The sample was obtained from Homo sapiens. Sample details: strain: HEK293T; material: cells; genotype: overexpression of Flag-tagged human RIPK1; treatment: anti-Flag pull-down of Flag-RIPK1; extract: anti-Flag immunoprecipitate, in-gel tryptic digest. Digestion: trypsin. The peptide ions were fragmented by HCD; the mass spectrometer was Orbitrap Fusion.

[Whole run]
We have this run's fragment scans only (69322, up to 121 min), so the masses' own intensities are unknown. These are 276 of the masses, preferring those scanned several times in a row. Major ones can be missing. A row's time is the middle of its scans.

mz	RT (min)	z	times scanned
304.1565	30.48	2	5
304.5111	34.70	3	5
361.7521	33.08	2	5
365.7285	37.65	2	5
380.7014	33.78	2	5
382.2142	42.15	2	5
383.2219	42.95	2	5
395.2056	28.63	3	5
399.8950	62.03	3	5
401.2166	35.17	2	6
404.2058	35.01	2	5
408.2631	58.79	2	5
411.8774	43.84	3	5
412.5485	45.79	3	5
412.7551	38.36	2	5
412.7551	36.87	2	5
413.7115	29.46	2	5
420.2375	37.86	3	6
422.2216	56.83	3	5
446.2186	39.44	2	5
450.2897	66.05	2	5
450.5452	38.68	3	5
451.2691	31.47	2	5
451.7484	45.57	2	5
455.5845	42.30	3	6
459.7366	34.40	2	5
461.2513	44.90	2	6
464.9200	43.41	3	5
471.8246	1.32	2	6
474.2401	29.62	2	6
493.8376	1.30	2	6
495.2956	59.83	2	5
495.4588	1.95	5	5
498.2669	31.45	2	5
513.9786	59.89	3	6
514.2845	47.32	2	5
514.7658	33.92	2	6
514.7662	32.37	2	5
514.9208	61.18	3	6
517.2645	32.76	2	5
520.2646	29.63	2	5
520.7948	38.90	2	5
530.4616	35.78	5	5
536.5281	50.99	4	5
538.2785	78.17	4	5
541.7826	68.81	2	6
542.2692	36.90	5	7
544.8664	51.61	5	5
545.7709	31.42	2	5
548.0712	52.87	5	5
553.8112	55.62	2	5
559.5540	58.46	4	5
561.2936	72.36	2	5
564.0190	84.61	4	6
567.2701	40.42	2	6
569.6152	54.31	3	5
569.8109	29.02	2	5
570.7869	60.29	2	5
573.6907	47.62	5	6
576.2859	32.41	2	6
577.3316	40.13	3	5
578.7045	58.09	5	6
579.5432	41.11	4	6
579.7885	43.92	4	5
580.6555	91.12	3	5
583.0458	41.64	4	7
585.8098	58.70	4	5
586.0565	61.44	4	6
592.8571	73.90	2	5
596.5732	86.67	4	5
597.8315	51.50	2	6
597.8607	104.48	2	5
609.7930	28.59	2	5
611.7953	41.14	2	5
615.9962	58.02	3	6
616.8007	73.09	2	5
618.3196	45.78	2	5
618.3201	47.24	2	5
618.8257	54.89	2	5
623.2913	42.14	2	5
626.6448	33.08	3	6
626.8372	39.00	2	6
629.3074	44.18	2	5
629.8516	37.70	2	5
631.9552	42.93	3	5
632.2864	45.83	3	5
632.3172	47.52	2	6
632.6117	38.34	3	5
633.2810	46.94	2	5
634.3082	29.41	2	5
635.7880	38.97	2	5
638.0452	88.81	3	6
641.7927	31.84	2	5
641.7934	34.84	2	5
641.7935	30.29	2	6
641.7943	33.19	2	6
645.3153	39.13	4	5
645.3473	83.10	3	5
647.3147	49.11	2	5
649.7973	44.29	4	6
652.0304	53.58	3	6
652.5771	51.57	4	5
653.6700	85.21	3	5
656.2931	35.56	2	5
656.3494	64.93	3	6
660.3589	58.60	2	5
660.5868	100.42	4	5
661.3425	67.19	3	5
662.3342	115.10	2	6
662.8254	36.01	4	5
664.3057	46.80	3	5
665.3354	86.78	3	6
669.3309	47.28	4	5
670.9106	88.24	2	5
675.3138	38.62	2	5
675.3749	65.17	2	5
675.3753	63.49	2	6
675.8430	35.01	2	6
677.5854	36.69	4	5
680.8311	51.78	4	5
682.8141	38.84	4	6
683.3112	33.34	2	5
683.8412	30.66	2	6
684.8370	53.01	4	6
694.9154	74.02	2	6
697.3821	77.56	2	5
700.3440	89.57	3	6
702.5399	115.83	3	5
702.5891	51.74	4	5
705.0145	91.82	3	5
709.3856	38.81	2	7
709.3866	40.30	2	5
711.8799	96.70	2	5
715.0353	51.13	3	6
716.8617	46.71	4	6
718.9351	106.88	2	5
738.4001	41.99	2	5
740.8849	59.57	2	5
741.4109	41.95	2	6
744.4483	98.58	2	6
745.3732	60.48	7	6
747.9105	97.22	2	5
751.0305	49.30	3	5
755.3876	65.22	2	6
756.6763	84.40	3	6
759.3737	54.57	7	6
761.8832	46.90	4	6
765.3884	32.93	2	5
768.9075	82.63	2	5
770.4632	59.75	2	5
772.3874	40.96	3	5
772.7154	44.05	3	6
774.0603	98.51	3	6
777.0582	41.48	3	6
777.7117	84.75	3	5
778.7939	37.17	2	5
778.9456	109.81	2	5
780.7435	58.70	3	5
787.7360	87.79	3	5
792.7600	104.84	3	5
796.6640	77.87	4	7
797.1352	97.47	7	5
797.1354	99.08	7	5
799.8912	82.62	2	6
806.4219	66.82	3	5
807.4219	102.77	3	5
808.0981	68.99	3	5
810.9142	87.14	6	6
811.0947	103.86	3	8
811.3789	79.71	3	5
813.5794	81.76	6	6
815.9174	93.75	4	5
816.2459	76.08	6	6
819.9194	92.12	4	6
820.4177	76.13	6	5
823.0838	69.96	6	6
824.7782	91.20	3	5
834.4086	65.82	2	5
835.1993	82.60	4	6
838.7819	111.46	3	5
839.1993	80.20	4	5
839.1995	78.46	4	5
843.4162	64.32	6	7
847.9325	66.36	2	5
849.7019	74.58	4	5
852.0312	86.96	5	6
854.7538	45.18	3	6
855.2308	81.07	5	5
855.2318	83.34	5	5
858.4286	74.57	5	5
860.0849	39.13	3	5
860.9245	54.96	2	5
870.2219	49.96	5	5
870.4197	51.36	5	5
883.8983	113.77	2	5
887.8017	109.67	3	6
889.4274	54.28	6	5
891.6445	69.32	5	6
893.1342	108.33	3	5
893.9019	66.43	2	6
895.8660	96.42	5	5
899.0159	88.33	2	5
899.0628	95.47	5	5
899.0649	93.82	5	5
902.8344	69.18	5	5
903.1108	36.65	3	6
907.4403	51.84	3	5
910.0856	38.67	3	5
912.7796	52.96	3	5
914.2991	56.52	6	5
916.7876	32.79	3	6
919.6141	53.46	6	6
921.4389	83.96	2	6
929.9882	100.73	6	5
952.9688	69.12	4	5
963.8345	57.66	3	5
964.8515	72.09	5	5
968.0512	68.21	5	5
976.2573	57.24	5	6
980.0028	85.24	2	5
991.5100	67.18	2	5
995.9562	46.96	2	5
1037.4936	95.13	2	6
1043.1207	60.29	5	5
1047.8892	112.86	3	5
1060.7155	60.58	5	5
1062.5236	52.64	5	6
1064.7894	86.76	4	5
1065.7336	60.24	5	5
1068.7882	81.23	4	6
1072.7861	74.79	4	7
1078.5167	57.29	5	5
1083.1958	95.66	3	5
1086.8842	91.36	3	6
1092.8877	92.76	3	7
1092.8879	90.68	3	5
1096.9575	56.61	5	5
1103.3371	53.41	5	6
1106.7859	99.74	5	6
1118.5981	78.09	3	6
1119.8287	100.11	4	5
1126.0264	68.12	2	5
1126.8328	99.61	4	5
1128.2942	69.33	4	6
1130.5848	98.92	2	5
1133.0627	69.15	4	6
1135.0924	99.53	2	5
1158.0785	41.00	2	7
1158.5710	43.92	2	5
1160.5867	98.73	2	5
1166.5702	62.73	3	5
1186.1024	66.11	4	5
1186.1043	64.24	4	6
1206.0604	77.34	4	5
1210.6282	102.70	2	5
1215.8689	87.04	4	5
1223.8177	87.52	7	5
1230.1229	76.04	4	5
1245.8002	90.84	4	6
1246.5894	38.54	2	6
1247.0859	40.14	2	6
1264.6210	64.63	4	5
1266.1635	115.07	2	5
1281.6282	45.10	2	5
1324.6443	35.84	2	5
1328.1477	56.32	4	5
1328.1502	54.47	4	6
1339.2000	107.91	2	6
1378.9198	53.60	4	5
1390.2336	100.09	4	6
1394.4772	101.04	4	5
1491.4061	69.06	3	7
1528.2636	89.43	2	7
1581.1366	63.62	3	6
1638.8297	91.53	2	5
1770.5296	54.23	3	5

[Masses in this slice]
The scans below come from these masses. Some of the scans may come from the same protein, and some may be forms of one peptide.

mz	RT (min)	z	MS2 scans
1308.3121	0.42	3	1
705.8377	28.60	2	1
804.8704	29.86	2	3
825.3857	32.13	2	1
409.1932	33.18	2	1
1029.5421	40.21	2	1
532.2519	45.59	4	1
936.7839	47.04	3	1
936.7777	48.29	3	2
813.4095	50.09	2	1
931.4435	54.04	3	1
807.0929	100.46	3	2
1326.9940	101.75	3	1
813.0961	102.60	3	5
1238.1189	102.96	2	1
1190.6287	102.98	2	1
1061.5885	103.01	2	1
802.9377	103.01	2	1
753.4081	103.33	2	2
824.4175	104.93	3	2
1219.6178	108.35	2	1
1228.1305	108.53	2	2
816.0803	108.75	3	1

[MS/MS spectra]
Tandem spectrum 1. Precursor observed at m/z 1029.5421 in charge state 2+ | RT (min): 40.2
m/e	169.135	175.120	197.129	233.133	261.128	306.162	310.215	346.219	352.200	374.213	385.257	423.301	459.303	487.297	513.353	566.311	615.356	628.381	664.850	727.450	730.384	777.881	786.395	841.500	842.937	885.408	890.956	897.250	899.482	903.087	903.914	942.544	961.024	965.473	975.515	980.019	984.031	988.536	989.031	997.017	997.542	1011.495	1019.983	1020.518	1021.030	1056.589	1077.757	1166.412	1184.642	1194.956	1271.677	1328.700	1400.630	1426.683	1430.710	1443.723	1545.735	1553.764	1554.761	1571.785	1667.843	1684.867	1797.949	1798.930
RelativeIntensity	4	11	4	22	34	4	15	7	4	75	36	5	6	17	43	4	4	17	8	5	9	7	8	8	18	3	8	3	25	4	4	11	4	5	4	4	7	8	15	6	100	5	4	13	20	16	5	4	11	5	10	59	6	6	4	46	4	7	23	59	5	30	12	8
Putative IDs:
1. M(+15.99)ILIQDGSQNTNVDKPLR | 0.99
Protein: Far upstream element-binding protein 2 (KHSRP, Q92945)
Peak labels: y1 = 175.120, b2-CH4SO = 197.129, a2 = 233.133, b2 = 261.128, b3-CH4SO = 310.215, a3 = 346.219, b3 = 374.213, y3 = 385.257, b4-CH4SO = 423.301, a4 = 459.303, b4 = 487.297, y4 = 513.353, b5 = 615.356, y5 = 628.381, y12++ = 664.850, y6 = 727.450, b6 = 730.384, y14-NH3++ = 777.881, y14++ = 786.395, y7 = 841.500, y15++ = 842.937, y16++ = 899.482, y8 = 942.544, p-CH4SO++ = 997.542, p-NH3++ = 1021.030, y9 = 1056.589, y10 = 1184.642, y11 = 1271.677, y12 = 1328.700, b13 = 1430.710, y13 = 1443.723, b14 = 1545.735, y14-H2O = 1553.764, y14-NH3 = 1554.761, y14 = 1571.785, y15-NH3 = 1667.843, y15 = 1684.867, y16 = 1797.949

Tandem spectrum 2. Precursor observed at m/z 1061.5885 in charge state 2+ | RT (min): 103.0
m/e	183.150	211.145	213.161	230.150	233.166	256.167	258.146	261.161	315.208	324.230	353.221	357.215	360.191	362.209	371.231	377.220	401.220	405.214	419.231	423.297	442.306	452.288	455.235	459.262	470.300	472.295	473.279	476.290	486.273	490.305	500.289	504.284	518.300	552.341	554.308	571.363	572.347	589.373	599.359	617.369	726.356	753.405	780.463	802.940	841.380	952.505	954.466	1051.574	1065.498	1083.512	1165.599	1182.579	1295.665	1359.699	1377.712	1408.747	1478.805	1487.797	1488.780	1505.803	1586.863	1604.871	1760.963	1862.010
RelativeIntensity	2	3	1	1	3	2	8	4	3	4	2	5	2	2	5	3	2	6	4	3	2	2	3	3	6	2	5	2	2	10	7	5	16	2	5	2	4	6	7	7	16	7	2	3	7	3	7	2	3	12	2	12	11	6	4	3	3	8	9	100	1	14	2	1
Putative IDs:
1. LFTGVVPILVELDGDVNGHK | 0.99
Protein: Green fluorescent protein (GFP, P42212, Aequorea victoria)
Peak labels: int. PI-CO = 183.150, int. PI = 211.145, int. LV = 213.161, a2 = 233.166, int. GVV = 256.167, int. TGV = 258.146, b2 = 261.161, int. PIL = 324.230, int. GVVP = 353.221, int. TGVV = 357.215, b3 = 362.209, b4-H2O = 401.220, int. FTGV = 405.214, b4 = 419.231, int. VPIL = 423.297, y4 = 455.235, a5 = 490.305, b5-H2O = 500.289, b5 = 518.300, int. PILVE = 552.341, y5 = 554.308, a6 = 589.373, b6-H2O = 599.359, b6 = 617.369, y7 = 726.356, y14++ = 753.405, y15++ = 802.940, y8 = 841.380, y9 = 954.466, y10-H2O = 1065.498, y10 = 1083.512, y11 = 1182.579, y12 = 1295.665, y13 = 1408.747, y14-H2O = 1487.797, y14-NH3 = 1488.780, y14 = 1505.803, y15-H2O = 1586.863, y15 = 1604.871, y17 = 1760.963, y18 = 1862.010

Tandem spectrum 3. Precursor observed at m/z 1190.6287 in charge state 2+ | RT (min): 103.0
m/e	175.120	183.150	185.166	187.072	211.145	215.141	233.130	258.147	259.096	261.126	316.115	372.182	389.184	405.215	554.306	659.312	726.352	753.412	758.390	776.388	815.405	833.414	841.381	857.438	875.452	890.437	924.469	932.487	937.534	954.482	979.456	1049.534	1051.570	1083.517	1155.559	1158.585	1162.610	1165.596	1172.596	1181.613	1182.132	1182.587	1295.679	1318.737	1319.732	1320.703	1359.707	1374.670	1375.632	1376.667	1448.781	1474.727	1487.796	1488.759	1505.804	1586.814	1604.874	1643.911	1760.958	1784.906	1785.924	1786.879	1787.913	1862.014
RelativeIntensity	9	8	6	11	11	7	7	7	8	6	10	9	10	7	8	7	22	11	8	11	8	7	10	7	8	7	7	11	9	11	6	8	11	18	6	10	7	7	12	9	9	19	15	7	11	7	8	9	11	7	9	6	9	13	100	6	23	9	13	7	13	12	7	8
Compared with scan 2, this peptide measures about 258.08 Da heavier. Recurring here: scan 2's y10, y11, y12, y14, y14++, y15, y17 and y18. Shifted by that mass: scan 2's b5 to 776.388 (b7 here), b6 to 875.452 (b8 here).
Putative IDs:
1. EELFTGVVPILVELDGDVNGHK | 0.99
Protein: Green fluorescent protein (GFP, P42212, Aequorea victoria)
Peak labels: int. PI-CO = 183.150, int. PI = 211.145, int. TGV = 258.147, b2 = 259.096, b3 = 372.182, int. FTGV = 405.215, y5 = 554.306, b6-H2O = 659.312, y7 = 726.352, y14++ = 753.412, b7-H2O = 758.390, b7 = 776.388, y8 = 841.381, b8-H2O = 857.438, b8 = 875.452, y9 = 954.482, y10 = 1083.517, p-H2O++ = 1181.613, p-NH3++ = 1182.132, y11 = 1182.587, y12 = 1295.679, y14-H2O = 1487.796, y14-NH3 = 1488.759, y14 = 1505.804, y15 = 1604.874, y17 = 1760.958, y18 = 1862.014

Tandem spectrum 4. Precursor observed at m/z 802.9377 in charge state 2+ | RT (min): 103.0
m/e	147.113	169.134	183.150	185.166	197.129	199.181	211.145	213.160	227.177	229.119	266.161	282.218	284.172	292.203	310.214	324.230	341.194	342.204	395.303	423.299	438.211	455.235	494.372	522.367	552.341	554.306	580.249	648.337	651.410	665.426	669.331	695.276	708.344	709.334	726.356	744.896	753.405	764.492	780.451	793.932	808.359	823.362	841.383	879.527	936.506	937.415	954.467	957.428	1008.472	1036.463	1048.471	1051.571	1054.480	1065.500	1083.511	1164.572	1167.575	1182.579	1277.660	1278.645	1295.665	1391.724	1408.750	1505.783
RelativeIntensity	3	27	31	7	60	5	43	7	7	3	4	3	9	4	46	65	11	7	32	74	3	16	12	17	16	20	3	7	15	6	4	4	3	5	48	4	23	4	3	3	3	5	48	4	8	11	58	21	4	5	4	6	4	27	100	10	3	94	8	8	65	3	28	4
Relative to scan 2, this peptide measures about 517.30 Da lighter. Shared peaks include scan 2's y7, y8, y9, y10, y11, y12, y13 and y14++.
Putative IDs:
1. VPILVELDGDVNGHK | 0.99
Protein: Green fluorescent protein (GFP, P42212, Aequorea victoria)
Peak labels: y1 = 147.113, a2 = 169.134, int. PI-CO = 183.150, int. LV-CO = 185.166, b2 = 197.129, int. IL-CO = 199.181, int. PI = 211.145, int. LV = 213.160, int. IL = 227.177, int. VE = 229.119, y2-H2O = 266.161, a3 = 282.218, y2 = 284.172, b3-H2O = 292.203, b3 = 310.214, int. PIL = 324.230, y3 = 341.194, int. LVE = 342.204, a4 = 395.303, b4 = 423.299, y4-NH3 = 438.211, y4 = 455.235, a5 = 494.372, b5 = 522.367, int. PILVE = 552.341, y5 = 554.306, y12++ = 648.337, b6 = 651.410, int. PILVEL = 665.426, y6 = 669.331, y7-H2O = 708.344, y7-NH3 = 709.334, y7 = 726.356, y14-NH3++ = 744.896, y14++ = 753.405, b7 = 764.492, p-H2O++ = 793.932, y8 = 841.383, b8 = 879.527, y9 = 954.467, b10 = 1051.571, y10-H2O = 1065.500, y10 = 1083.511, y11-H2O = 1164.572, y11 = 1182.579, y12-H2O = 1277.660, y12-NH3 = 1278.645, y12 = 1295.665, y13-NH3 = 1391.724, y13 = 1408.750

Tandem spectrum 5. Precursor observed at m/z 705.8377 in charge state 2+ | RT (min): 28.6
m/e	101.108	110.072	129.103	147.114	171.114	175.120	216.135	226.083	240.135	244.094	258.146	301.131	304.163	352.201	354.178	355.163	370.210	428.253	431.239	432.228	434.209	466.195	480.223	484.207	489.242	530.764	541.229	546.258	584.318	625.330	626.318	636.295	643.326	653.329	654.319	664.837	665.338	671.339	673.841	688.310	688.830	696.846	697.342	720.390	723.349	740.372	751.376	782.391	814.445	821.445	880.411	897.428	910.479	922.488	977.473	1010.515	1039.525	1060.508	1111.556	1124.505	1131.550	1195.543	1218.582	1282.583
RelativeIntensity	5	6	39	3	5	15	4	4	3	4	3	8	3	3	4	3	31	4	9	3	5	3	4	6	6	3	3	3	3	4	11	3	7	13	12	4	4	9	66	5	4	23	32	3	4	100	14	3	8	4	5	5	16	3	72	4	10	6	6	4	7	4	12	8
Putative IDs:
1. KSAM(+15.99)PEGYVQER | 0.99
Protein: Green fluorescent protein (GFP, P42212, Aequorea victoria)
Peak labels: a1 = 101.108, y1 = 175.120, b2 = 216.135, y2 = 304.163, b4-CH4SO = 370.210, y3 = 432.228, b4 = 434.209, y8++ = 489.242, int. PEGYV = 546.258, b7-CH4SO = 653.329, p-CH4SO++ = 673.841, p-H2O++ = 696.846, p-H2O++ isotope = 697.342, y6 = 751.376, y7 = 880.411, y8 = 977.473, y9-CH4SO = 1060.508, y9 = 1124.505, y10-CH4SO = 1131.550, y10 = 1195.543, y11-CH4SO = 1218.582, y11 = 1282.583

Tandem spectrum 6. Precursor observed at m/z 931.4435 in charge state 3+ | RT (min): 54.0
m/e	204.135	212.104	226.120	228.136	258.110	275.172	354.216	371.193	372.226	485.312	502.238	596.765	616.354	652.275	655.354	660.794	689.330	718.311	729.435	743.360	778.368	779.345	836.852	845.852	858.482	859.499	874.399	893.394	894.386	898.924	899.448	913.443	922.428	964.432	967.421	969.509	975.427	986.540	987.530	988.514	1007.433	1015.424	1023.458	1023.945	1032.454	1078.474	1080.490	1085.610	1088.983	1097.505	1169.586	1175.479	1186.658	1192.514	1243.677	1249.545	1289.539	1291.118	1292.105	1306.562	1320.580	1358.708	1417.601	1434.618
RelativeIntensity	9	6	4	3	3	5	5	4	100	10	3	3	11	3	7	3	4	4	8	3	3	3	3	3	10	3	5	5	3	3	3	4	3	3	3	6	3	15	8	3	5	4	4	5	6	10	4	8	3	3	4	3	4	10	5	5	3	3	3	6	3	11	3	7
Putative IDs:
1. GGPPGQFHDNANGGQN(+0.98)GTVQEIMIPAGK | 0.99
Protein: Far upstream element-binding protein 2 (KHSRP, Q92945)
Peak labels: y2 = 204.135, b3 = 212.104, int. PAG = 226.120, int. VQ = 228.136, int. QE = 258.110, y3 = 275.172, y4-H2O = 354.216, int. QEI = 371.193, y4 = 372.226, y5 = 485.312, int. QEIM = 502.238, b12++ = 596.765, y6 = 616.354, y7 = 729.435, b8 = 778.368, b18-NH3++ = 845.852, y8 = 858.482, b9 = 893.394, y9-NH3 = 969.509, y9 = 986.540, b10 = 1007.433, b21-NH3++ = 1023.945, b21++ = 1032.454, b11 = 1078.474, b22-NH3++ = 1080.490, y10 = 1085.610, b22++ = 1088.983, b12-NH3 = 1175.479, y11 = 1186.658, b12 = 1192.514, y12 = 1243.677, b13 = 1249.545, b14-NH3 = 1289.539, y25++ = 1291.118, b14 = 1306.562, y13 = 1358.708, b15-NH3 = 1417.601, b15 = 1434.618

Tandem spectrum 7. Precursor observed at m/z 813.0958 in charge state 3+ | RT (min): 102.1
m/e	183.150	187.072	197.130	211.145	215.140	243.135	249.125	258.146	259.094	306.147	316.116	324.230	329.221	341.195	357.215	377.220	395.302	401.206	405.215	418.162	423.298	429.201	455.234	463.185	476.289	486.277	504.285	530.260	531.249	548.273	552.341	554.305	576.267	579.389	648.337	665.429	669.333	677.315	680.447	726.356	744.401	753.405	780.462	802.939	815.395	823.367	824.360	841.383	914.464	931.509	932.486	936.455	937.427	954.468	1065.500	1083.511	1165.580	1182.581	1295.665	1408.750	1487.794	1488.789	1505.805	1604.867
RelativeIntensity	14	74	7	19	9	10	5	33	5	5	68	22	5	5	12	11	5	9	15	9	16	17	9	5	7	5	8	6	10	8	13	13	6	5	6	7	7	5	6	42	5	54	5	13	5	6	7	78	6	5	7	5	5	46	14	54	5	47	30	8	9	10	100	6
Compared with scan 3, this peptide measures about 57.02 Da heavier. Shared peaks include scan 3's y8, y9, y10, y11, y12, y14, y14++ and y15. Shifted by that mass: scan 3's b2 to 316.116 (b3 here), b3 to 429.201 (b4 here).
Putative IDs:
1. GEELFTGVVPILVELDGDVNGHK | 0.99
Protein: Green fluorescent protein (GFP, P42212, Aequorea victoria)
Peak labels: int. PI-CO = 183.150, b2 = 187.072, int. VP = 197.130, int. PI = 211.145, int. EL-CO = 215.140, int. EL = 243.135, int. FT = 249.125, int. TGV = 258.146, int. EE = 259.094, int. FTG = 306.147, b3 = 316.116, int. PIL = 324.230, y3 = 341.195, int. TGVV = 357.215, a4 = 401.206, int. FTGV = 405.215, int. VPIL = 423.298, b4 = 429.201, y4 = 455.234, a5 = 548.273, int. PILVE = 552.341, y5 = 554.305, b5 = 576.267, y12++ = 648.337, int. PILVEL = 665.429, y6 = 669.333, b6 = 677.315, y7 = 726.356, y14-H2O++ = 744.401, y14++ = 753.405, y15++ = 802.939, b8-H2O = 815.395, y8-H2O = 823.367, y8-NH3 = 824.360, y8 = 841.383, b9-H2O = 914.464, y18++ = 931.509, y9-H2O = 936.455, y9 = 954.468, y10-H2O = 1065.500, y10 = 1083.511, y11 = 1182.581, y12 = 1295.665, y13 = 1408.750, y14-H2O = 1487.794, y14-H2O isotope = 1488.789, y14 = 1505.805, y15 = 1604.867

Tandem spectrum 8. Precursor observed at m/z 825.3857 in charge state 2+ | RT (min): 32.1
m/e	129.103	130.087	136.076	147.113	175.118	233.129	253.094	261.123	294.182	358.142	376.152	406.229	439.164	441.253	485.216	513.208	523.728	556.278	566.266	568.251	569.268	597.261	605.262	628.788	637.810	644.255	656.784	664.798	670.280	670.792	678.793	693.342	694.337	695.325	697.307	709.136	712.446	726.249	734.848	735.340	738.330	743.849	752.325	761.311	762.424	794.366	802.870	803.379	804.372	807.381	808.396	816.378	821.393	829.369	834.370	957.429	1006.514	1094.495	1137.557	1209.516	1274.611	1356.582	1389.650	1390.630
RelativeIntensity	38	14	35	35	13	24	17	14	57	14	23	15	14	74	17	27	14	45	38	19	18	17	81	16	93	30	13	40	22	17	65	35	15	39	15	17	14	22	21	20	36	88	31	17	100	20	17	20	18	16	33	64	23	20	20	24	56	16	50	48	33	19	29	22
Putative IDs:
1. YPDHMK(+57.02)QHDFFK | 0.90
Protein: Green fluorescent protein (GFP, P42212, Aequorea victoria)
Peak labels: y1-H2O = 129.103, y1-NH3 = 130.087, Imm-Y = 136.076, y1 = 147.113, a2 = 233.129, int. DH = 253.094, b2 = 261.123, y2 = 294.182, b3-H2O = 358.142, b3 = 376.152, y3 = 441.253, a4 = 485.216, b4 = 513.208, y4 = 556.278, int. K(+57.02)QHD = 566.266, b9++ = 605.262, y9++ = 637.810, b5 = 644.255, b10-NH3++ = 670.280, b10++ = 678.793, y5 = 693.342, y10++ = 695.325, y11-H2O++ = 734.848, y11-NH3++ = 735.340, y11++ = 743.849, b11++ = 752.325, int. PDHMK(+57.02)Q = 794.366, y6-H2O = 803.379, y6-NH3 = 804.372, p-H2O++ = 816.378, y6 = 821.393, b6 = 829.369, b7 = 957.429, y7 = 1006.514, b8 = 1094.495, y8 = 1137.557, b9 = 1209.516, y9 = 1274.611, b10 = 1356.582, y10 = 1389.650

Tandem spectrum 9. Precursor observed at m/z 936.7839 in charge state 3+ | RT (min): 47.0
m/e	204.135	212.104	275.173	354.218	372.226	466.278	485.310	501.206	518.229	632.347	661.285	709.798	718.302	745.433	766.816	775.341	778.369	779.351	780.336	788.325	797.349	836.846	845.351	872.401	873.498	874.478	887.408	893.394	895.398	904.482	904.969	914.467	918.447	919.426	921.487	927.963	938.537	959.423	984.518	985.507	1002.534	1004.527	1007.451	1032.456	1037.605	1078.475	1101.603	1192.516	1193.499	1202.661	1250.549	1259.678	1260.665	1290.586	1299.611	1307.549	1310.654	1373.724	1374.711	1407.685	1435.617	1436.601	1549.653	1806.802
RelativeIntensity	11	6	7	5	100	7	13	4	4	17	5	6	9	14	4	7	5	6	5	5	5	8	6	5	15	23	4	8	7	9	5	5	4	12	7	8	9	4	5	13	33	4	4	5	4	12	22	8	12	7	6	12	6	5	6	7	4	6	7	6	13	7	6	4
Compared with scan 6, this peptide measures about 16.02 Da heavier. Recurring here: scan 6's b9, b10, b11, b21++, y2, y3, y4 and y5. Moved by the same mass: scan 6's y11 to 1202.661, y12 to 1259.678.
Putative IDs:
1. GGPPGQFHDNAN(+0.98)GGQNGTVQEIM(+15.99)IPAGK | 0.98
Protein: Far upstream element-binding protein 2 (KHSRP, Q92945)
Peak labels: y2 = 204.135, b3 = 212.104, y3 = 275.173, y4-H2O = 354.218, y4 = 372.226, y5 = 485.310, int. QEIM(+15.99) = 518.229, y6 = 632.347, b15-NH3++ = 709.798, b15++ = 718.302, y7 = 745.433, b16-NH3++ = 766.816, b16++ = 775.341, b8 = 778.369, b18-H2O++ = 845.351, y8 = 874.478, b9 = 893.394, b19-NH3++ = 895.398, y9-CH4SO = 938.537, b20-NH3++ = 959.423, y9-H2O = 984.518, y9-NH3 = 985.507, y9 = 1002.534, b10 = 1007.451, b21++ = 1032.456, y10-CH4SO = 1037.605, b11 = 1078.475, y10 = 1101.603, b12 = 1193.499, y11 = 1202.661, y12 = 1259.678, y25-NH3++ = 1290.586, b14 = 1307.549, y13 = 1373.724, b15 = 1435.617, b16 = 1549.653, b19 = 1806.802

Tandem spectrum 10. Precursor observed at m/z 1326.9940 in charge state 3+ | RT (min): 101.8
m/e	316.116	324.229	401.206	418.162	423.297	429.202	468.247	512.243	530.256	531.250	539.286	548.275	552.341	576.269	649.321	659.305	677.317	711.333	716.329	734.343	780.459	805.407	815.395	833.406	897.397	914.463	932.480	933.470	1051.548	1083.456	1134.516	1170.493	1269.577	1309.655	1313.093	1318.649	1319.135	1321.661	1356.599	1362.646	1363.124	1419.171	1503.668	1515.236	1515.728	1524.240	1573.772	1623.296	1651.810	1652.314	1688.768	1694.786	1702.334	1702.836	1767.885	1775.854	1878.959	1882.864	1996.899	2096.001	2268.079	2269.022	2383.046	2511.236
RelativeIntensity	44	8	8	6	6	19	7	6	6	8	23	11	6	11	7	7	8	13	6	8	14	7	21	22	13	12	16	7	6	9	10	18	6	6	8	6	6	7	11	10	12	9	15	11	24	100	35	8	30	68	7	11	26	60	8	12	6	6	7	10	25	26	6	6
Compared with scan 7, the neutral mass is about 1541.69 Da heavier. The peaks in common include scan 7's b3, b4, b5 and b6. Shifted by that mass, divided by the ion's charge: that scan's y3 to 1882.864 (y18 here), y4 to 1996.899 (y19 here), y5 to 2096.001 (y20 here), y8 to 2383.046 (y23 here), y12++ to 1419.171 (y27++ here).
Putative IDs:
1. GEELFTGVVPILVELDGDVNGHK(+57.02)FSVSGEGEGDATYGK | 0.75
2. GEELFTGVVPILVELDGDVNGH(+57.02)KFSVSGEGEGDATYGK | 0.10
Protein: Green fluorescent protein (GFP, P42212, Aequorea victoria)
Peak labels under the best match: b3 = 316.116, int. PIL = 324.229, a4 = 401.206, int. VPIL = 423.297, b4 = 429.202, y4 = 468.247, y5 = 539.286, a5 = 548.275, int. PILVE = 552.341, b5 = 576.269, a6 = 649.321, b6-H2O = 659.305, b6 = 677.317, y7 = 711.333, b7-H2O = 716.329, b7 = 734.343, a8 = 805.407, b8-H2O = 815.395, b8 = 833.406, y9 = 897.397, b9-H2O = 914.463, b9 = 932.480, y11 = 1083.456, y22++ = 1134.516, y12 = 1170.493, y13 = 1269.577, y25++ = 1313.093, y14 = 1356.599, y26++ = 1362.646, y27++ = 1419.171, y15 = 1503.668, y29-H2O++ = 1515.236, y29-NH3++ = 1515.728, y29++ = 1524.240, y30++ = 1573.772, y31++ = 1623.296, y32++ = 1651.810, y32++ isotope = 1652.314, y16 = 1688.768, y33++ = 1702.334, y33++ isotope = 1702.836, y34++ = 1775.854, y18 = 1882.864, y19 = 1996.899, y20 = 2096.001, y23 = 2383.046

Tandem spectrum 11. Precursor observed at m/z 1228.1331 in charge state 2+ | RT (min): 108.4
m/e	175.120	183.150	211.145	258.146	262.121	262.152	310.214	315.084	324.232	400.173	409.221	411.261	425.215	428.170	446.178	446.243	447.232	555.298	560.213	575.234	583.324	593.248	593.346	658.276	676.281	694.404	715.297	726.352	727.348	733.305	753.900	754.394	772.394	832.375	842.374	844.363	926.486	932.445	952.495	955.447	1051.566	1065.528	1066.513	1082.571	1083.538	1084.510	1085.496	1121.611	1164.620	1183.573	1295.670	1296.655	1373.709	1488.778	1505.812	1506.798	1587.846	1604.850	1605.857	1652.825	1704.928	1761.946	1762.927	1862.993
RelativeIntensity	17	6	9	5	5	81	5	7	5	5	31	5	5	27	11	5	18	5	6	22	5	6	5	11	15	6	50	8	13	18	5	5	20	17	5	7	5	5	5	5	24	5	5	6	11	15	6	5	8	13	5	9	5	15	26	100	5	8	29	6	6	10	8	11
Putative IDs:
1. LPVPWPTLVTTFSYGVQC(+57.02)FSR | 0.90
Protein: Green fluorescent protein (GFP, P42212, Aequorea victoria)
Peak labels: y1 = 175.120, a2 = 183.150, b2 = 211.145, y2 = 262.152, b3 = 310.214, y3 = 409.221, b5 = 593.346, y9-H2O = 1085.496

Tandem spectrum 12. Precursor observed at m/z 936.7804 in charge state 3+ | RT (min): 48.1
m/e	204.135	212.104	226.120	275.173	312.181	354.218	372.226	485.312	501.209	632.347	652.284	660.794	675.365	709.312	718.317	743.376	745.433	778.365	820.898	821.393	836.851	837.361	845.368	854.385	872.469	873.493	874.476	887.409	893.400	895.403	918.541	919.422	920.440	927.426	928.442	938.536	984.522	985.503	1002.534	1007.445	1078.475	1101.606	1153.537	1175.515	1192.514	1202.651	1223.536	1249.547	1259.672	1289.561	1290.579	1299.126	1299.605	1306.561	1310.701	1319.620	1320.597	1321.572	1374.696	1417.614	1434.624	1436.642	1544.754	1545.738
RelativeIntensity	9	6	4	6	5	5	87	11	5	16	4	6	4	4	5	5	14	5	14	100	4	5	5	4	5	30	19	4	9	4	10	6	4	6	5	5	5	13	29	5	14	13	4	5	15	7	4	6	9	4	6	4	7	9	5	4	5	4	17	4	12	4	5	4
Same precursor as scan 9. A modification may sit on another residue here, which would move the fragments between the two sites. Shared peaks include that scan's y5, y6, y7, y8, y9, y10, y11 and y12.
Putative IDs:
1. GGPPGQFHDNANGGQN(+0.98)GTVQEIM(+15.99)IPAGK | 0.95
Protein: Far upstream element-binding protein 2 (KHSRP, Q92945)
Peak labels: y2 = 204.135, b3 = 212.104, int. PAG = 226.120, y3 = 275.173, y4-H2O = 354.218, y4 = 372.226, y5 = 485.312, y6 = 632.347, y14-NH3++ = 743.376, y7 = 745.433, b8 = 778.365, b18-H2O++ = 845.368, y8 = 874.476, b9 = 893.400, y9-CH4SO = 938.536, y9-H2O = 984.522, y9-NH3 = 985.503, y9 = 1002.534, b10 = 1007.445, b11 = 1078.475, y10 = 1101.606, b12 = 1192.514, y11 = 1202.651, b13 = 1249.547, y12 = 1259.672, y25++ = 1299.126, b14 = 1306.561, y13-CH4SO = 1310.701, y13 = 1374.696, b15 = 1434.624

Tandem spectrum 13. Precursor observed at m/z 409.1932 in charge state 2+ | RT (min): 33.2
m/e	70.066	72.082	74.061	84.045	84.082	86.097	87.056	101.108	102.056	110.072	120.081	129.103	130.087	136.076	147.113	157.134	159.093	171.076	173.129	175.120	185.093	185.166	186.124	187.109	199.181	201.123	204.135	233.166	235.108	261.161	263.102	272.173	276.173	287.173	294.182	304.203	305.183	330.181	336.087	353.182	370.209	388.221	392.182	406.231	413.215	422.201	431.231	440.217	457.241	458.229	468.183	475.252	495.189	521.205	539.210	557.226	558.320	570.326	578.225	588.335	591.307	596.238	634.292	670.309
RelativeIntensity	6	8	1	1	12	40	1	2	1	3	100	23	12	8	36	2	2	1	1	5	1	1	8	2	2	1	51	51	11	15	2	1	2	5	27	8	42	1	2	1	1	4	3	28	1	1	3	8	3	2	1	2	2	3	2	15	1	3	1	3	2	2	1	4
Putative IDs:
1. FIC(+47.98)TTGK | 0.90
Protein: Green fluorescent protein (GFP, P42212, Aequorea victoria)
Peak labels: Imm-T = 74.061, Imm-K-NH3 = 84.082, Imm-L/I = 86.097, Imm-K = 101.108, Imm-F = 120.081, y1-H2O = 129.103, y1-NH3 = 130.087, y1 = 147.113, y2-H2O = 186.124, y2-NH3 = 187.109, y2 = 204.135, a2 = 233.166, b2 = 261.161, y3-H2O = 287.173, y3 = 305.183, y4-H2O = 388.221, y4 = 406.231, b4-H2O = 495.189, y5-H2O = 539.210, y5 = 557.226, b5-H2O = 596.238, y6 = 670.309

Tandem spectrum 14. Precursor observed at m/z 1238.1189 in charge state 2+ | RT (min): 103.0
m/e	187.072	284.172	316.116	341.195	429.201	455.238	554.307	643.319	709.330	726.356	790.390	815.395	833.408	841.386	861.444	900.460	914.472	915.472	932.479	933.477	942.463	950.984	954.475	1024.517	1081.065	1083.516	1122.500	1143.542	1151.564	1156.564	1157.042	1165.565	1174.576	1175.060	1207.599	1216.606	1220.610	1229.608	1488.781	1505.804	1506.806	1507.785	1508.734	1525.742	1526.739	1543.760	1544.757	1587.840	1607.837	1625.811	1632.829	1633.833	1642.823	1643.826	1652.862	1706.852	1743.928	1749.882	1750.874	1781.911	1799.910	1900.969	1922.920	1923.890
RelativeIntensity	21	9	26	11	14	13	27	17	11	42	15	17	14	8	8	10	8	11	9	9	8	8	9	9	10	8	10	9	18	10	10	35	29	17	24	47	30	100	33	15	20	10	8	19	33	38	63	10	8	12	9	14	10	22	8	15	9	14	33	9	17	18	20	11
Against scan 7, this peptide measures about 37.96 Da heavier. Shared peaks include scan 7's b3, b4, y3, y4, y5, y7, y8 and y9. Shifted by that mass: scan 7's y14 to 1543.760, y15 to 1642.823.
Putative IDs:
1. GEELFTGVVPILVELDGDVNGHK plus a potassium ion in place of a proton (+37.956 Da), site not determined | 0.90
Protein: Green fluorescent protein (GFP, P42212, Aequorea victoria)
Peak labels: b2 = 187.072, y2 = 284.172, b3 = 316.116, y3 = 341.195, b4 = 429.201, y4 = 455.238, y5 = 554.307, y7-NH3 = 709.330, y7 = 726.356, b8-H2O = 815.395, b8 = 833.408, y8 = 841.386, b9-H2O = 914.472, b9 = 932.479, b9 isotope = 933.477, y9 = 954.475, p-NH3++ = 1229.608, y14-H2O = 1525.742, y14-NH3 = 1526.739, y14 = 1543.760, y14 isotope = 1544.757, y15-NH3 = 1625.811, y15 = 1642.823, b16 = 1749.882

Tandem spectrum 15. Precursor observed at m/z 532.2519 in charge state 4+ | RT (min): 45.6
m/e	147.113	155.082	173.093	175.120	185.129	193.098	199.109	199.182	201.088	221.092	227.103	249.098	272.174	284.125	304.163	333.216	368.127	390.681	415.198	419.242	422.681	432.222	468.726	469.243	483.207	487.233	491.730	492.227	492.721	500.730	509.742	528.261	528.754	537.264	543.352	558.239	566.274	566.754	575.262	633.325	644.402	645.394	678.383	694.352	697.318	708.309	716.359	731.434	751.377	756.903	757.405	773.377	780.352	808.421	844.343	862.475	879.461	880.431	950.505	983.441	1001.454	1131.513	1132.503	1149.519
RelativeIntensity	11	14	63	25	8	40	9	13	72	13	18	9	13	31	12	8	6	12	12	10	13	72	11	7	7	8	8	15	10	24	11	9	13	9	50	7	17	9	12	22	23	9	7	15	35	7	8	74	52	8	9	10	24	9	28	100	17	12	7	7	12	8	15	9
Against scan 5, this peptide measures about 715.32 Da heavier. Shared peaks include scan 5's y1, y2, y3 and y6. Moved by the same mass: scan 5's b4 to 1149.519 (b9 here).
Putative IDs:
1. QHDFFK(+57.02)SAMPEGYVQER | 0.55
2. QH(+57.02)DFFKSAMPEGYVQER | 0.10
3. QHD(+57.02)FFKSAMPEGYVQER | 0.05
Protein: Green fluorescent protein (GFP, P42212, Aequorea victoria), if the peptide is right
Peak labels under the best match: y1 = 175.120, b2-NH3 = 249.098, int. PEG = 284.125, y2 = 304.163, y3-NH3 = 415.198, y3 = 432.222, b8++ = 509.742, b9-NH3++ = 566.754, b9++ = 575.262, y5 = 694.352, b12-NH3++ = 708.309, y6 = 751.377, b8-NH3 = 1001.454, b9-H2O = 1131.513, b9-NH3 = 1132.503, b9 = 1149.519

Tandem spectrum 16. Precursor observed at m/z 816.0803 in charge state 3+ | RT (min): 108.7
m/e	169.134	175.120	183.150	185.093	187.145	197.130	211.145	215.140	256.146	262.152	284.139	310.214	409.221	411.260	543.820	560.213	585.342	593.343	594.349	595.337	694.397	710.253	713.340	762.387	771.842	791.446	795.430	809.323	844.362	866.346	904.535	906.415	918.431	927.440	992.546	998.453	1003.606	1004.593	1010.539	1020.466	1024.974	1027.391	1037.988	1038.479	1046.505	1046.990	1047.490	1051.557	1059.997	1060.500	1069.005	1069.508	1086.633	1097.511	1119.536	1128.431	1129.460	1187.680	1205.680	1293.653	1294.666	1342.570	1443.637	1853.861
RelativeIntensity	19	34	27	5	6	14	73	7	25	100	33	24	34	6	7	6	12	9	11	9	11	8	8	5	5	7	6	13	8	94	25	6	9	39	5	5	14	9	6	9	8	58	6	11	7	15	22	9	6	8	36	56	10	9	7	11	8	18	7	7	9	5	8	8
Compared with scan 11, the neutral mass is about 9.03 Da lighter. Shared peaks include scan 11's b2, b3, b5, y1, y2 and y3.
Putative IDs:
1. LPVPWPTLVTTFSYGVQC(+47.98)FSR | 0.90
Protein: Green fluorescent protein (GFP, P42212, Aequorea victoria)
Peak labels: int. PV-CO = 169.134, y1 = 175.120, a2 = 183.150, int. TL-CO = 187.145, int. PV = 197.130, b2 = 211.145, int. TL = 215.140, int. PW-CO = 256.146, y2 = 262.152, int. PW = 284.139, b3 = 310.214, y3 = 409.221, int. PTLV = 411.260, y4 = 560.213, b5 = 593.343, int. PWPTLV = 694.397, y13++ = 771.842, b7 = 791.446, y7 = 844.362, b8 = 904.535, y16-H2O++ = 918.431, y16++ = 927.440, b9 = 1003.606, y17++ = 1020.466, y18-H2O++ = 1059.997, y18-NH3++ = 1060.500, y18++ = 1069.005, y18++ isotope = 1069.508, b10-H2O = 1086.633, b11-H2O = 1187.680, b11 = 1205.680, y11 = 1342.570, y12 = 1443.637, y16 = 1853.861

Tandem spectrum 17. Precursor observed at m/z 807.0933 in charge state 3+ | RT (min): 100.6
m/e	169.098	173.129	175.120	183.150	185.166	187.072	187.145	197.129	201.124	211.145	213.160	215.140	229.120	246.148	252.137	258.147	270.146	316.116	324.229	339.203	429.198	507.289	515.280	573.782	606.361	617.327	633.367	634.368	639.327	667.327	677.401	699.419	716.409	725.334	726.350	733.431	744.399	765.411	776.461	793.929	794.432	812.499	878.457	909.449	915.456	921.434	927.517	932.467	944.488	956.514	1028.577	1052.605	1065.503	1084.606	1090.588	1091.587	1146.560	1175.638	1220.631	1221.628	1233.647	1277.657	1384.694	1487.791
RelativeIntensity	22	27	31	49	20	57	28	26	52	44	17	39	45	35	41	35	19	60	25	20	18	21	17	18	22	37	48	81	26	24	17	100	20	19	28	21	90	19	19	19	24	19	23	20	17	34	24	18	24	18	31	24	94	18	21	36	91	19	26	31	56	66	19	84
Putative IDs:
1. GEELFTGVVPILVELD(-18.01)GDVNGHK | 0.25
2. GEELFTGVVPILVE(-18.01)LDGDVNGHK | 0.15
Protein: Green fluorescent protein (GFP, P42212, Aequorea victoria), if the peptide is right
Peak labels under the best match: b2 = 187.072, int. TGV = 258.147, b3 = 316.116, int. PIL = 324.229, b4 = 429.198, y11-H2O++ = 573.782, y12++ = 639.327, y7 = 726.350, y14++ = 744.399, y15++ = 793.929, y15++ isotope = 794.432, b9 = 932.467, y10 = 1065.503, y11-H2O = 1146.560, y12 = 1277.657, y14 = 1487.791

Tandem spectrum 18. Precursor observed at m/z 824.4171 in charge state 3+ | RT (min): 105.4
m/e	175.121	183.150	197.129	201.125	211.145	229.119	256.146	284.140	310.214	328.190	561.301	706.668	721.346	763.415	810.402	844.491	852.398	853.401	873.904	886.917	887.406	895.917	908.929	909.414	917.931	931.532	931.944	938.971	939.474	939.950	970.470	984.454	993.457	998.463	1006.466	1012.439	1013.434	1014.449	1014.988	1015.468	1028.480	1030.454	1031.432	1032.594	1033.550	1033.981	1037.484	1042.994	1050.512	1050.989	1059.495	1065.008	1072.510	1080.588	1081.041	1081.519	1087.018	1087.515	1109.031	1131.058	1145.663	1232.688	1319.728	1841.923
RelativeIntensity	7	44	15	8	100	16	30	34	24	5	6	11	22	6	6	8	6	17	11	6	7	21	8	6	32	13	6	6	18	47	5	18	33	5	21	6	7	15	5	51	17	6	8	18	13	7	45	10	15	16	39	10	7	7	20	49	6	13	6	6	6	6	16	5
Putative IDs: no reliable match

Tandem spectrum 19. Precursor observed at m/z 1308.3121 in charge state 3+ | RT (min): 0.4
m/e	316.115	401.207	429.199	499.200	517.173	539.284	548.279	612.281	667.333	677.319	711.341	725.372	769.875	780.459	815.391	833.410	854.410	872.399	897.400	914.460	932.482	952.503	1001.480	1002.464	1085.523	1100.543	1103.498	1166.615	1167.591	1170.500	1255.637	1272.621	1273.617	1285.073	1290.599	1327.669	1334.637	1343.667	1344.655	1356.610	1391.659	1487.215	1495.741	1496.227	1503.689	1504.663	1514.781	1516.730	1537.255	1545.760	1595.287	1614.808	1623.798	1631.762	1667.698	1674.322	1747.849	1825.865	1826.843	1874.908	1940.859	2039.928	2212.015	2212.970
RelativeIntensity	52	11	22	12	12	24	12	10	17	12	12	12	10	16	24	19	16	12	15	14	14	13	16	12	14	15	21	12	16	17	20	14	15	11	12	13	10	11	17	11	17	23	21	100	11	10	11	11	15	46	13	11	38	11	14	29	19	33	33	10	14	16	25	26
Compared with scan 7, the neutral mass is about 1485.65 Da heavier. Shared peaks include that scan's b3, b4 and b6. Moved by the same mass, divided by the ion's charge: that scan's y4 to 1940.859 (y19 here), y5 to 2039.928 (y20 here), y7 to 2212.015 (y22 here), y14++ to 1496.227 (y29++ here), y15++ to 1545.760 (y30++ here).
Putative IDs:
1. GEELFTGVVPILVELDGDVN(+0.98)GHKFSVSGEGEGDATYGK | 0.90
Protein: Green fluorescent protein (GFP, P42212, Aequorea victoria)
Peak labels: b3 = 316.115, a4 = 401.207, b4 = 429.199, y5 = 539.284, b6 = 677.319, y7 = 711.341, b8-H2O = 815.391, b8 = 833.410, y9 = 897.400, b9-H2O = 914.460, b9 = 932.482, y12 = 1170.500, y25++ = 1285.073, b25++ = 1327.669, y14 = 1356.610, y29-H2O++ = 1487.215, y29++ = 1496.227, y15 = 1503.689, y30-NH3++ = 1537.255, y30++ = 1545.760, y31++ = 1595.287, y32-H2O++ = 1614.808, y32++ = 1623.798, y16 = 1631.762, y33++ = 1674.322, y34++ = 1747.849, y18 = 1825.865, y19 = 1940.859, y20 = 2039.928, y22 = 2212.015

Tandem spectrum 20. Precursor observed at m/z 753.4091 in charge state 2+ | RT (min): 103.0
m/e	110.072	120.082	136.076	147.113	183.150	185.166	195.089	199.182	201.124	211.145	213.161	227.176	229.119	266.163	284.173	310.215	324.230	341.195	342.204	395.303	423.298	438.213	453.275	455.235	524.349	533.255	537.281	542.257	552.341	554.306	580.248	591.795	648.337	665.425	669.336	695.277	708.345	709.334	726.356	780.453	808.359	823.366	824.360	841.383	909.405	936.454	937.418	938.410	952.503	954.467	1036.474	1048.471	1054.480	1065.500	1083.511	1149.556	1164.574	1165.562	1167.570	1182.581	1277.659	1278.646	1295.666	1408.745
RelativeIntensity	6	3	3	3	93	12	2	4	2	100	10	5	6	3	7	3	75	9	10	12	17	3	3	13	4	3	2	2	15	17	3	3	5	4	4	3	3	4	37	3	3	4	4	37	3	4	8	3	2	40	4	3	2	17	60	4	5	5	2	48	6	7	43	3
Relative to scan 4, the neutral mass is about 99.06 Da lighter. The peaks in common include scan 4's y7, y8, y9, y10, y11, y12, y12++ and y13. Moved by the same mass: scan 4's b5 to 423.298 (b4 here), b6 to 552.341 (b5 here), b7 to 665.425 (b6 here), b8 to 780.453 (b7 here), b10 to 952.503 (b9 here).
Putative IDs:
1. PILVELDGDVNGHK | 0.99
Protein: Green fluorescent protein (GFP, P42212, Aequorea victoria)
Peak labels: Imm-H = 110.072, y1 = 147.113, a2 = 183.150, int. LV-CO = 185.166, int. GH = 195.089, int. IL-CO = 199.182, int. VE-CO = 201.124, b2 = 211.145, int. LV = 213.161, int. IL = 227.176, int. VE = 229.119, y2-H2O = 266.163, y2 = 284.173, b3 = 324.230, y3 = 341.195, int. LVE = 342.204, a4 = 395.303, b4 = 423.298, y4-NH3 = 438.213, y4 = 455.235, a5 = 524.349, y10-H2O++ = 533.255, y5-NH3 = 537.281, y10++ = 542.257, b5 = 552.341, y5 = 554.306, y11++ = 591.795, y12++ = 648.337, b6 = 665.425, y6 = 669.336, y7-H2O = 708.345, y7-NH3 = 709.334, y7 = 726.356, b7 = 780.453, y8-H2O = 823.366, y8-NH3 = 824.360, y8 = 841.383, y9-H2O = 936.454, b9 = 952.503, y9 = 954.467, y10-H2O = 1065.500, y10 = 1083.511, y11-H2O = 1164.574, y11-NH3 = 1165.562, y11 = 1182.581, y12-H2O = 1277.659, y12-NH3 = 1278.646, y12 = 1295.666, y13 = 1408.745

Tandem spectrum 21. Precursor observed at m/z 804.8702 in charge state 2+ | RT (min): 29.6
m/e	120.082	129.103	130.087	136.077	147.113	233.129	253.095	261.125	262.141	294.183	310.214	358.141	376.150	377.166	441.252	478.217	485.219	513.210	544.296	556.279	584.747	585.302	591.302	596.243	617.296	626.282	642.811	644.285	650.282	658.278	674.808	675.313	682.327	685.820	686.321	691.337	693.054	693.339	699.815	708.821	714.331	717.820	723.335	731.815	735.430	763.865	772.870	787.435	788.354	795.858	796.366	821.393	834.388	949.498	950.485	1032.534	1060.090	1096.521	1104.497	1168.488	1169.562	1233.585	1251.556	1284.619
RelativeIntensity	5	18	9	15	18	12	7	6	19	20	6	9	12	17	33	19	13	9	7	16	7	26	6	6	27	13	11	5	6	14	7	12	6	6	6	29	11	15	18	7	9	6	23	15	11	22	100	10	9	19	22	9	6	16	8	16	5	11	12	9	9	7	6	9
Compared with scan 8, this peptide measures about 41.03 Da lighter. The peaks in common include that scan's b3, b4, y1, y2, y3, y4, y5 and y6. Moved by the same mass, divided by the ion's charge: scan 8's b6 to 788.354, b9 to 1168.488, b9++ to 584.747, b10++ to 658.278, b11++ to 731.815.
Putative IDs:
1. YPDHM(+15.99)KQHDFFK | 0.99
Protein: Green fluorescent protein (GFP, P42212, Aequorea victoria)
Peak labels: Imm-F = 120.082, y1-H2O = 129.103, y1-NH3 = 130.087, Imm-Y = 136.077, y1 = 147.113, a2 = 233.129, int. DH = 253.095, b2 = 261.125, y2 = 294.183, b3-H2O = 358.141, b3 = 376.150, y3 = 441.252, a4 = 485.219, b4 = 513.210, y4 = 556.279, b9++ = 584.747, y9-CH4SO++ = 585.302, y9++ = 617.296, y10-CH4SO++ = 642.811, b10++ = 658.278, y10++ = 674.808, y11-CH4SO++ = 691.337, y5 = 693.339, y11-H2O++ = 714.331, y11++ = 723.335, b11++ = 731.815, p-CH4SO++ = 772.870, b6 = 788.354, p-H2O++ = 795.858, p-NH3++ = 796.366, y6 = 821.393, y7 = 949.498, y8-CH4SO = 1032.534, y8 = 1096.521, b9 = 1168.488, y9 = 1233.585, b10-CH4SO = 1251.556, y10-CH4SO = 1284.619

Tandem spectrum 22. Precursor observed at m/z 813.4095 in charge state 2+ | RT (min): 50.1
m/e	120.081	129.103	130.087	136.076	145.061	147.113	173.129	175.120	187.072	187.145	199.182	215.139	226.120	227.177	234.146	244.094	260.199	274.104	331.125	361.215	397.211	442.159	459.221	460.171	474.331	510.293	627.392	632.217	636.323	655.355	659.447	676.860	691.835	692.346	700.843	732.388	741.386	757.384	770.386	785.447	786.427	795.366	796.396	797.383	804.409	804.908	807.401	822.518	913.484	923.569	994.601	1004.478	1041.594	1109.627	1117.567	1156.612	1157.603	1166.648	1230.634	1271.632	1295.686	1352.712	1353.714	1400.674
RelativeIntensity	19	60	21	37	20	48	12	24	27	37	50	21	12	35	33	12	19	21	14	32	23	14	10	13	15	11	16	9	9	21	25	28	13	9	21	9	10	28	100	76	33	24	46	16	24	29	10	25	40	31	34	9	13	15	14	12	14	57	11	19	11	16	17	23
Putative IDs:
1. SGEGEGDATYGKLTLK | 0.99
Protein: Green fluorescent protein (GFP, P42212, Aequorea victoria)
Peak labels: y1-H2O = 129.103, y1-NH3 = 130.087, Imm-Y = 136.076, b2 = 145.061, y1 = 147.113, int. GEG = 244.094, y2 = 260.199, b3 = 274.104, b4 = 331.125, b5-H2O = 442.159, b5 = 460.171, y4 = 474.331, b7 = 632.217, y6 = 659.447, y13++ = 676.860, y14++ = 741.386, p-H2O++ = 804.409, p-H2O++ isotope = 804.908, y7 = 822.518, y8 = 923.569, y9 = 994.601, y10 = 1109.627, y11 = 1166.648, y12 = 1295.686, y13 = 1352.712, y13 isotope = 1353.714

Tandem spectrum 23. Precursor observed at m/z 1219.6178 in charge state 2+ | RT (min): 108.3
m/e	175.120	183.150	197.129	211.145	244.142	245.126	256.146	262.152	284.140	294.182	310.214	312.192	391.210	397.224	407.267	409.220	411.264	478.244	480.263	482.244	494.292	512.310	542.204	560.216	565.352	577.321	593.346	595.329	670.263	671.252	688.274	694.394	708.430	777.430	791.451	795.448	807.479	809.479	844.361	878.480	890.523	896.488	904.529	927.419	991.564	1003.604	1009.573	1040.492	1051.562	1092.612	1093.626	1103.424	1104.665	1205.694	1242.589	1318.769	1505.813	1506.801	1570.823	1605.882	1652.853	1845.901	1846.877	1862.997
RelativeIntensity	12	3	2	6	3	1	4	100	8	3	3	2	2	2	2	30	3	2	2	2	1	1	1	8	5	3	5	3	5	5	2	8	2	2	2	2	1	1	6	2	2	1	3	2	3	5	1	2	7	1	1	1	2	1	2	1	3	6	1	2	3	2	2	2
Against scan 11, the neutral mass is about 17.03 Da lighter. Shared peaks include scan 11's b2, b3, b5, y1, y2 and y3.
Putative IDs:
1. LPVPWPTLVTTFSYGVQ(-17.03)C(+57.02)FSR | 0.65
Protein: Green fluorescent protein (GFP, P42212, Aequorea victoria), if the peptide is right
Peak labels: y1 = 175.120, a2 = 183.150, int. PV = 197.129, b2 = 211.145, y2-H2O = 244.142, y2-NH3 = 245.126, int. PW-CO = 256.146, y2 = 262.152, int. PW = 284.140, int. PVP = 294.182, b3 = 310.214, int. PTL = 312.192, y3-H2O = 391.210, b4 = 407.267, y3 = 409.220, int. PTLV = 411.264, int. PVPW = 480.263, int. PWPT = 482.244, int. PTLVT = 512.310, a5 = 565.352, b5 = 593.346, int. PWPTL = 595.329, int. PWPTLV = 694.394, b7 = 791.451, b8 = 904.529, b9 = 1003.604, b11 = 1205.694, y16 = 1845.901

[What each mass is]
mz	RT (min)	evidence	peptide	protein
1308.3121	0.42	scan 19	GEELFTGVVPILVELDGDVN(+0.98)GHKFSVSGEGEGDATYGK	GFP
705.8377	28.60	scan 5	KSAM(+15.99)PEGYVQER	GFP
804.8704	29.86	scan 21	YPDHM(+15.99)KQHDFFK	GFP
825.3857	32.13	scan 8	YPDHMK(+57.02)QHDFFK	GFP
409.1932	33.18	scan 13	FIC(+47.98)TTGK	GFP
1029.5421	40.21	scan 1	M(+15.99)ILIQDGSQNTNVDKPLR	KHSRP
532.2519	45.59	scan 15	QHDFFK(+57.02)SAMPEGYVQER (uncertain)	GFP, if the peptide is right
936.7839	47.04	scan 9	GGPPGQFHDNAN(+0.98)GGQNGTVQEIM(+15.99)IPAGK	KHSRP
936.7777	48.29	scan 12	GGPPGQFHDNANGGQN(+0.98)GTVQEIM(+15.99)IPAGK	KHSRP
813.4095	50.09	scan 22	SGEGEGDATYGKLTLK	GFP
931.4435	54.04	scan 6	GGPPGQFHDNANGGQN(+0.98)GTVQEIMIPAGK	KHSRP
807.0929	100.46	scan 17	GEELFTGVVPILVELD(-18.01)GDVNGHK (only a guess)	GFP, if the peptide is right
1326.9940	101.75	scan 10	GEELFTGVVPILVELDGDVNGHK(+57.02)FSVSGEGEGDATYGK (site uncertain)	GFP
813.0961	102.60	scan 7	GEELFTGVVPILVELDGDVNGHK	GFP
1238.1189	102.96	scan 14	GEELFTGVVPILVELDGDVNGHK plus a potassium ion in place of a proton (+37.956 Da), site not determined	GFP
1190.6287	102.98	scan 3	EELFTGVVPILVELDGDVNGHK	GFP
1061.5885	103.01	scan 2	LFTGVVPILVELDGDVNGHK	GFP
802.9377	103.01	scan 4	VPILVELDGDVNGHK	GFP
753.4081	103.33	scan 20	PILVELDGDVNGHK	GFP
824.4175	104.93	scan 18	no label	-
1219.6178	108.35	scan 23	LPVPWPTLVTTFSYGVQ(-17.03)C(+57.02)FSR (uncertain)	GFP, if the peptide is right
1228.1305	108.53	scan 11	LPVPWPTLVTTFSYGVQC(+57.02)FSR	GFP
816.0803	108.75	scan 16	LPVPWPTLVTTFSYGVQC(+47.98)FSR	GFP

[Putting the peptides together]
- Scans 1, 6, 9 and 12: 2 peptides of Far upstream element-binding protein 2 (KHSRP, Q92945). These scans cover residues 217-244 and 267-284 of its 711 residues.
- Scans 2, 3, 4, 5, 7, 8, 10, 11, 13, 14, 16, 19, 20, 21 and 22: 11 peptides of Green fluorescent protein (GFP, P42212, Aequorea victoria). These scans cover residues 4-96 of its 238 residues. Scans 15, 17 and 23 may belong here too.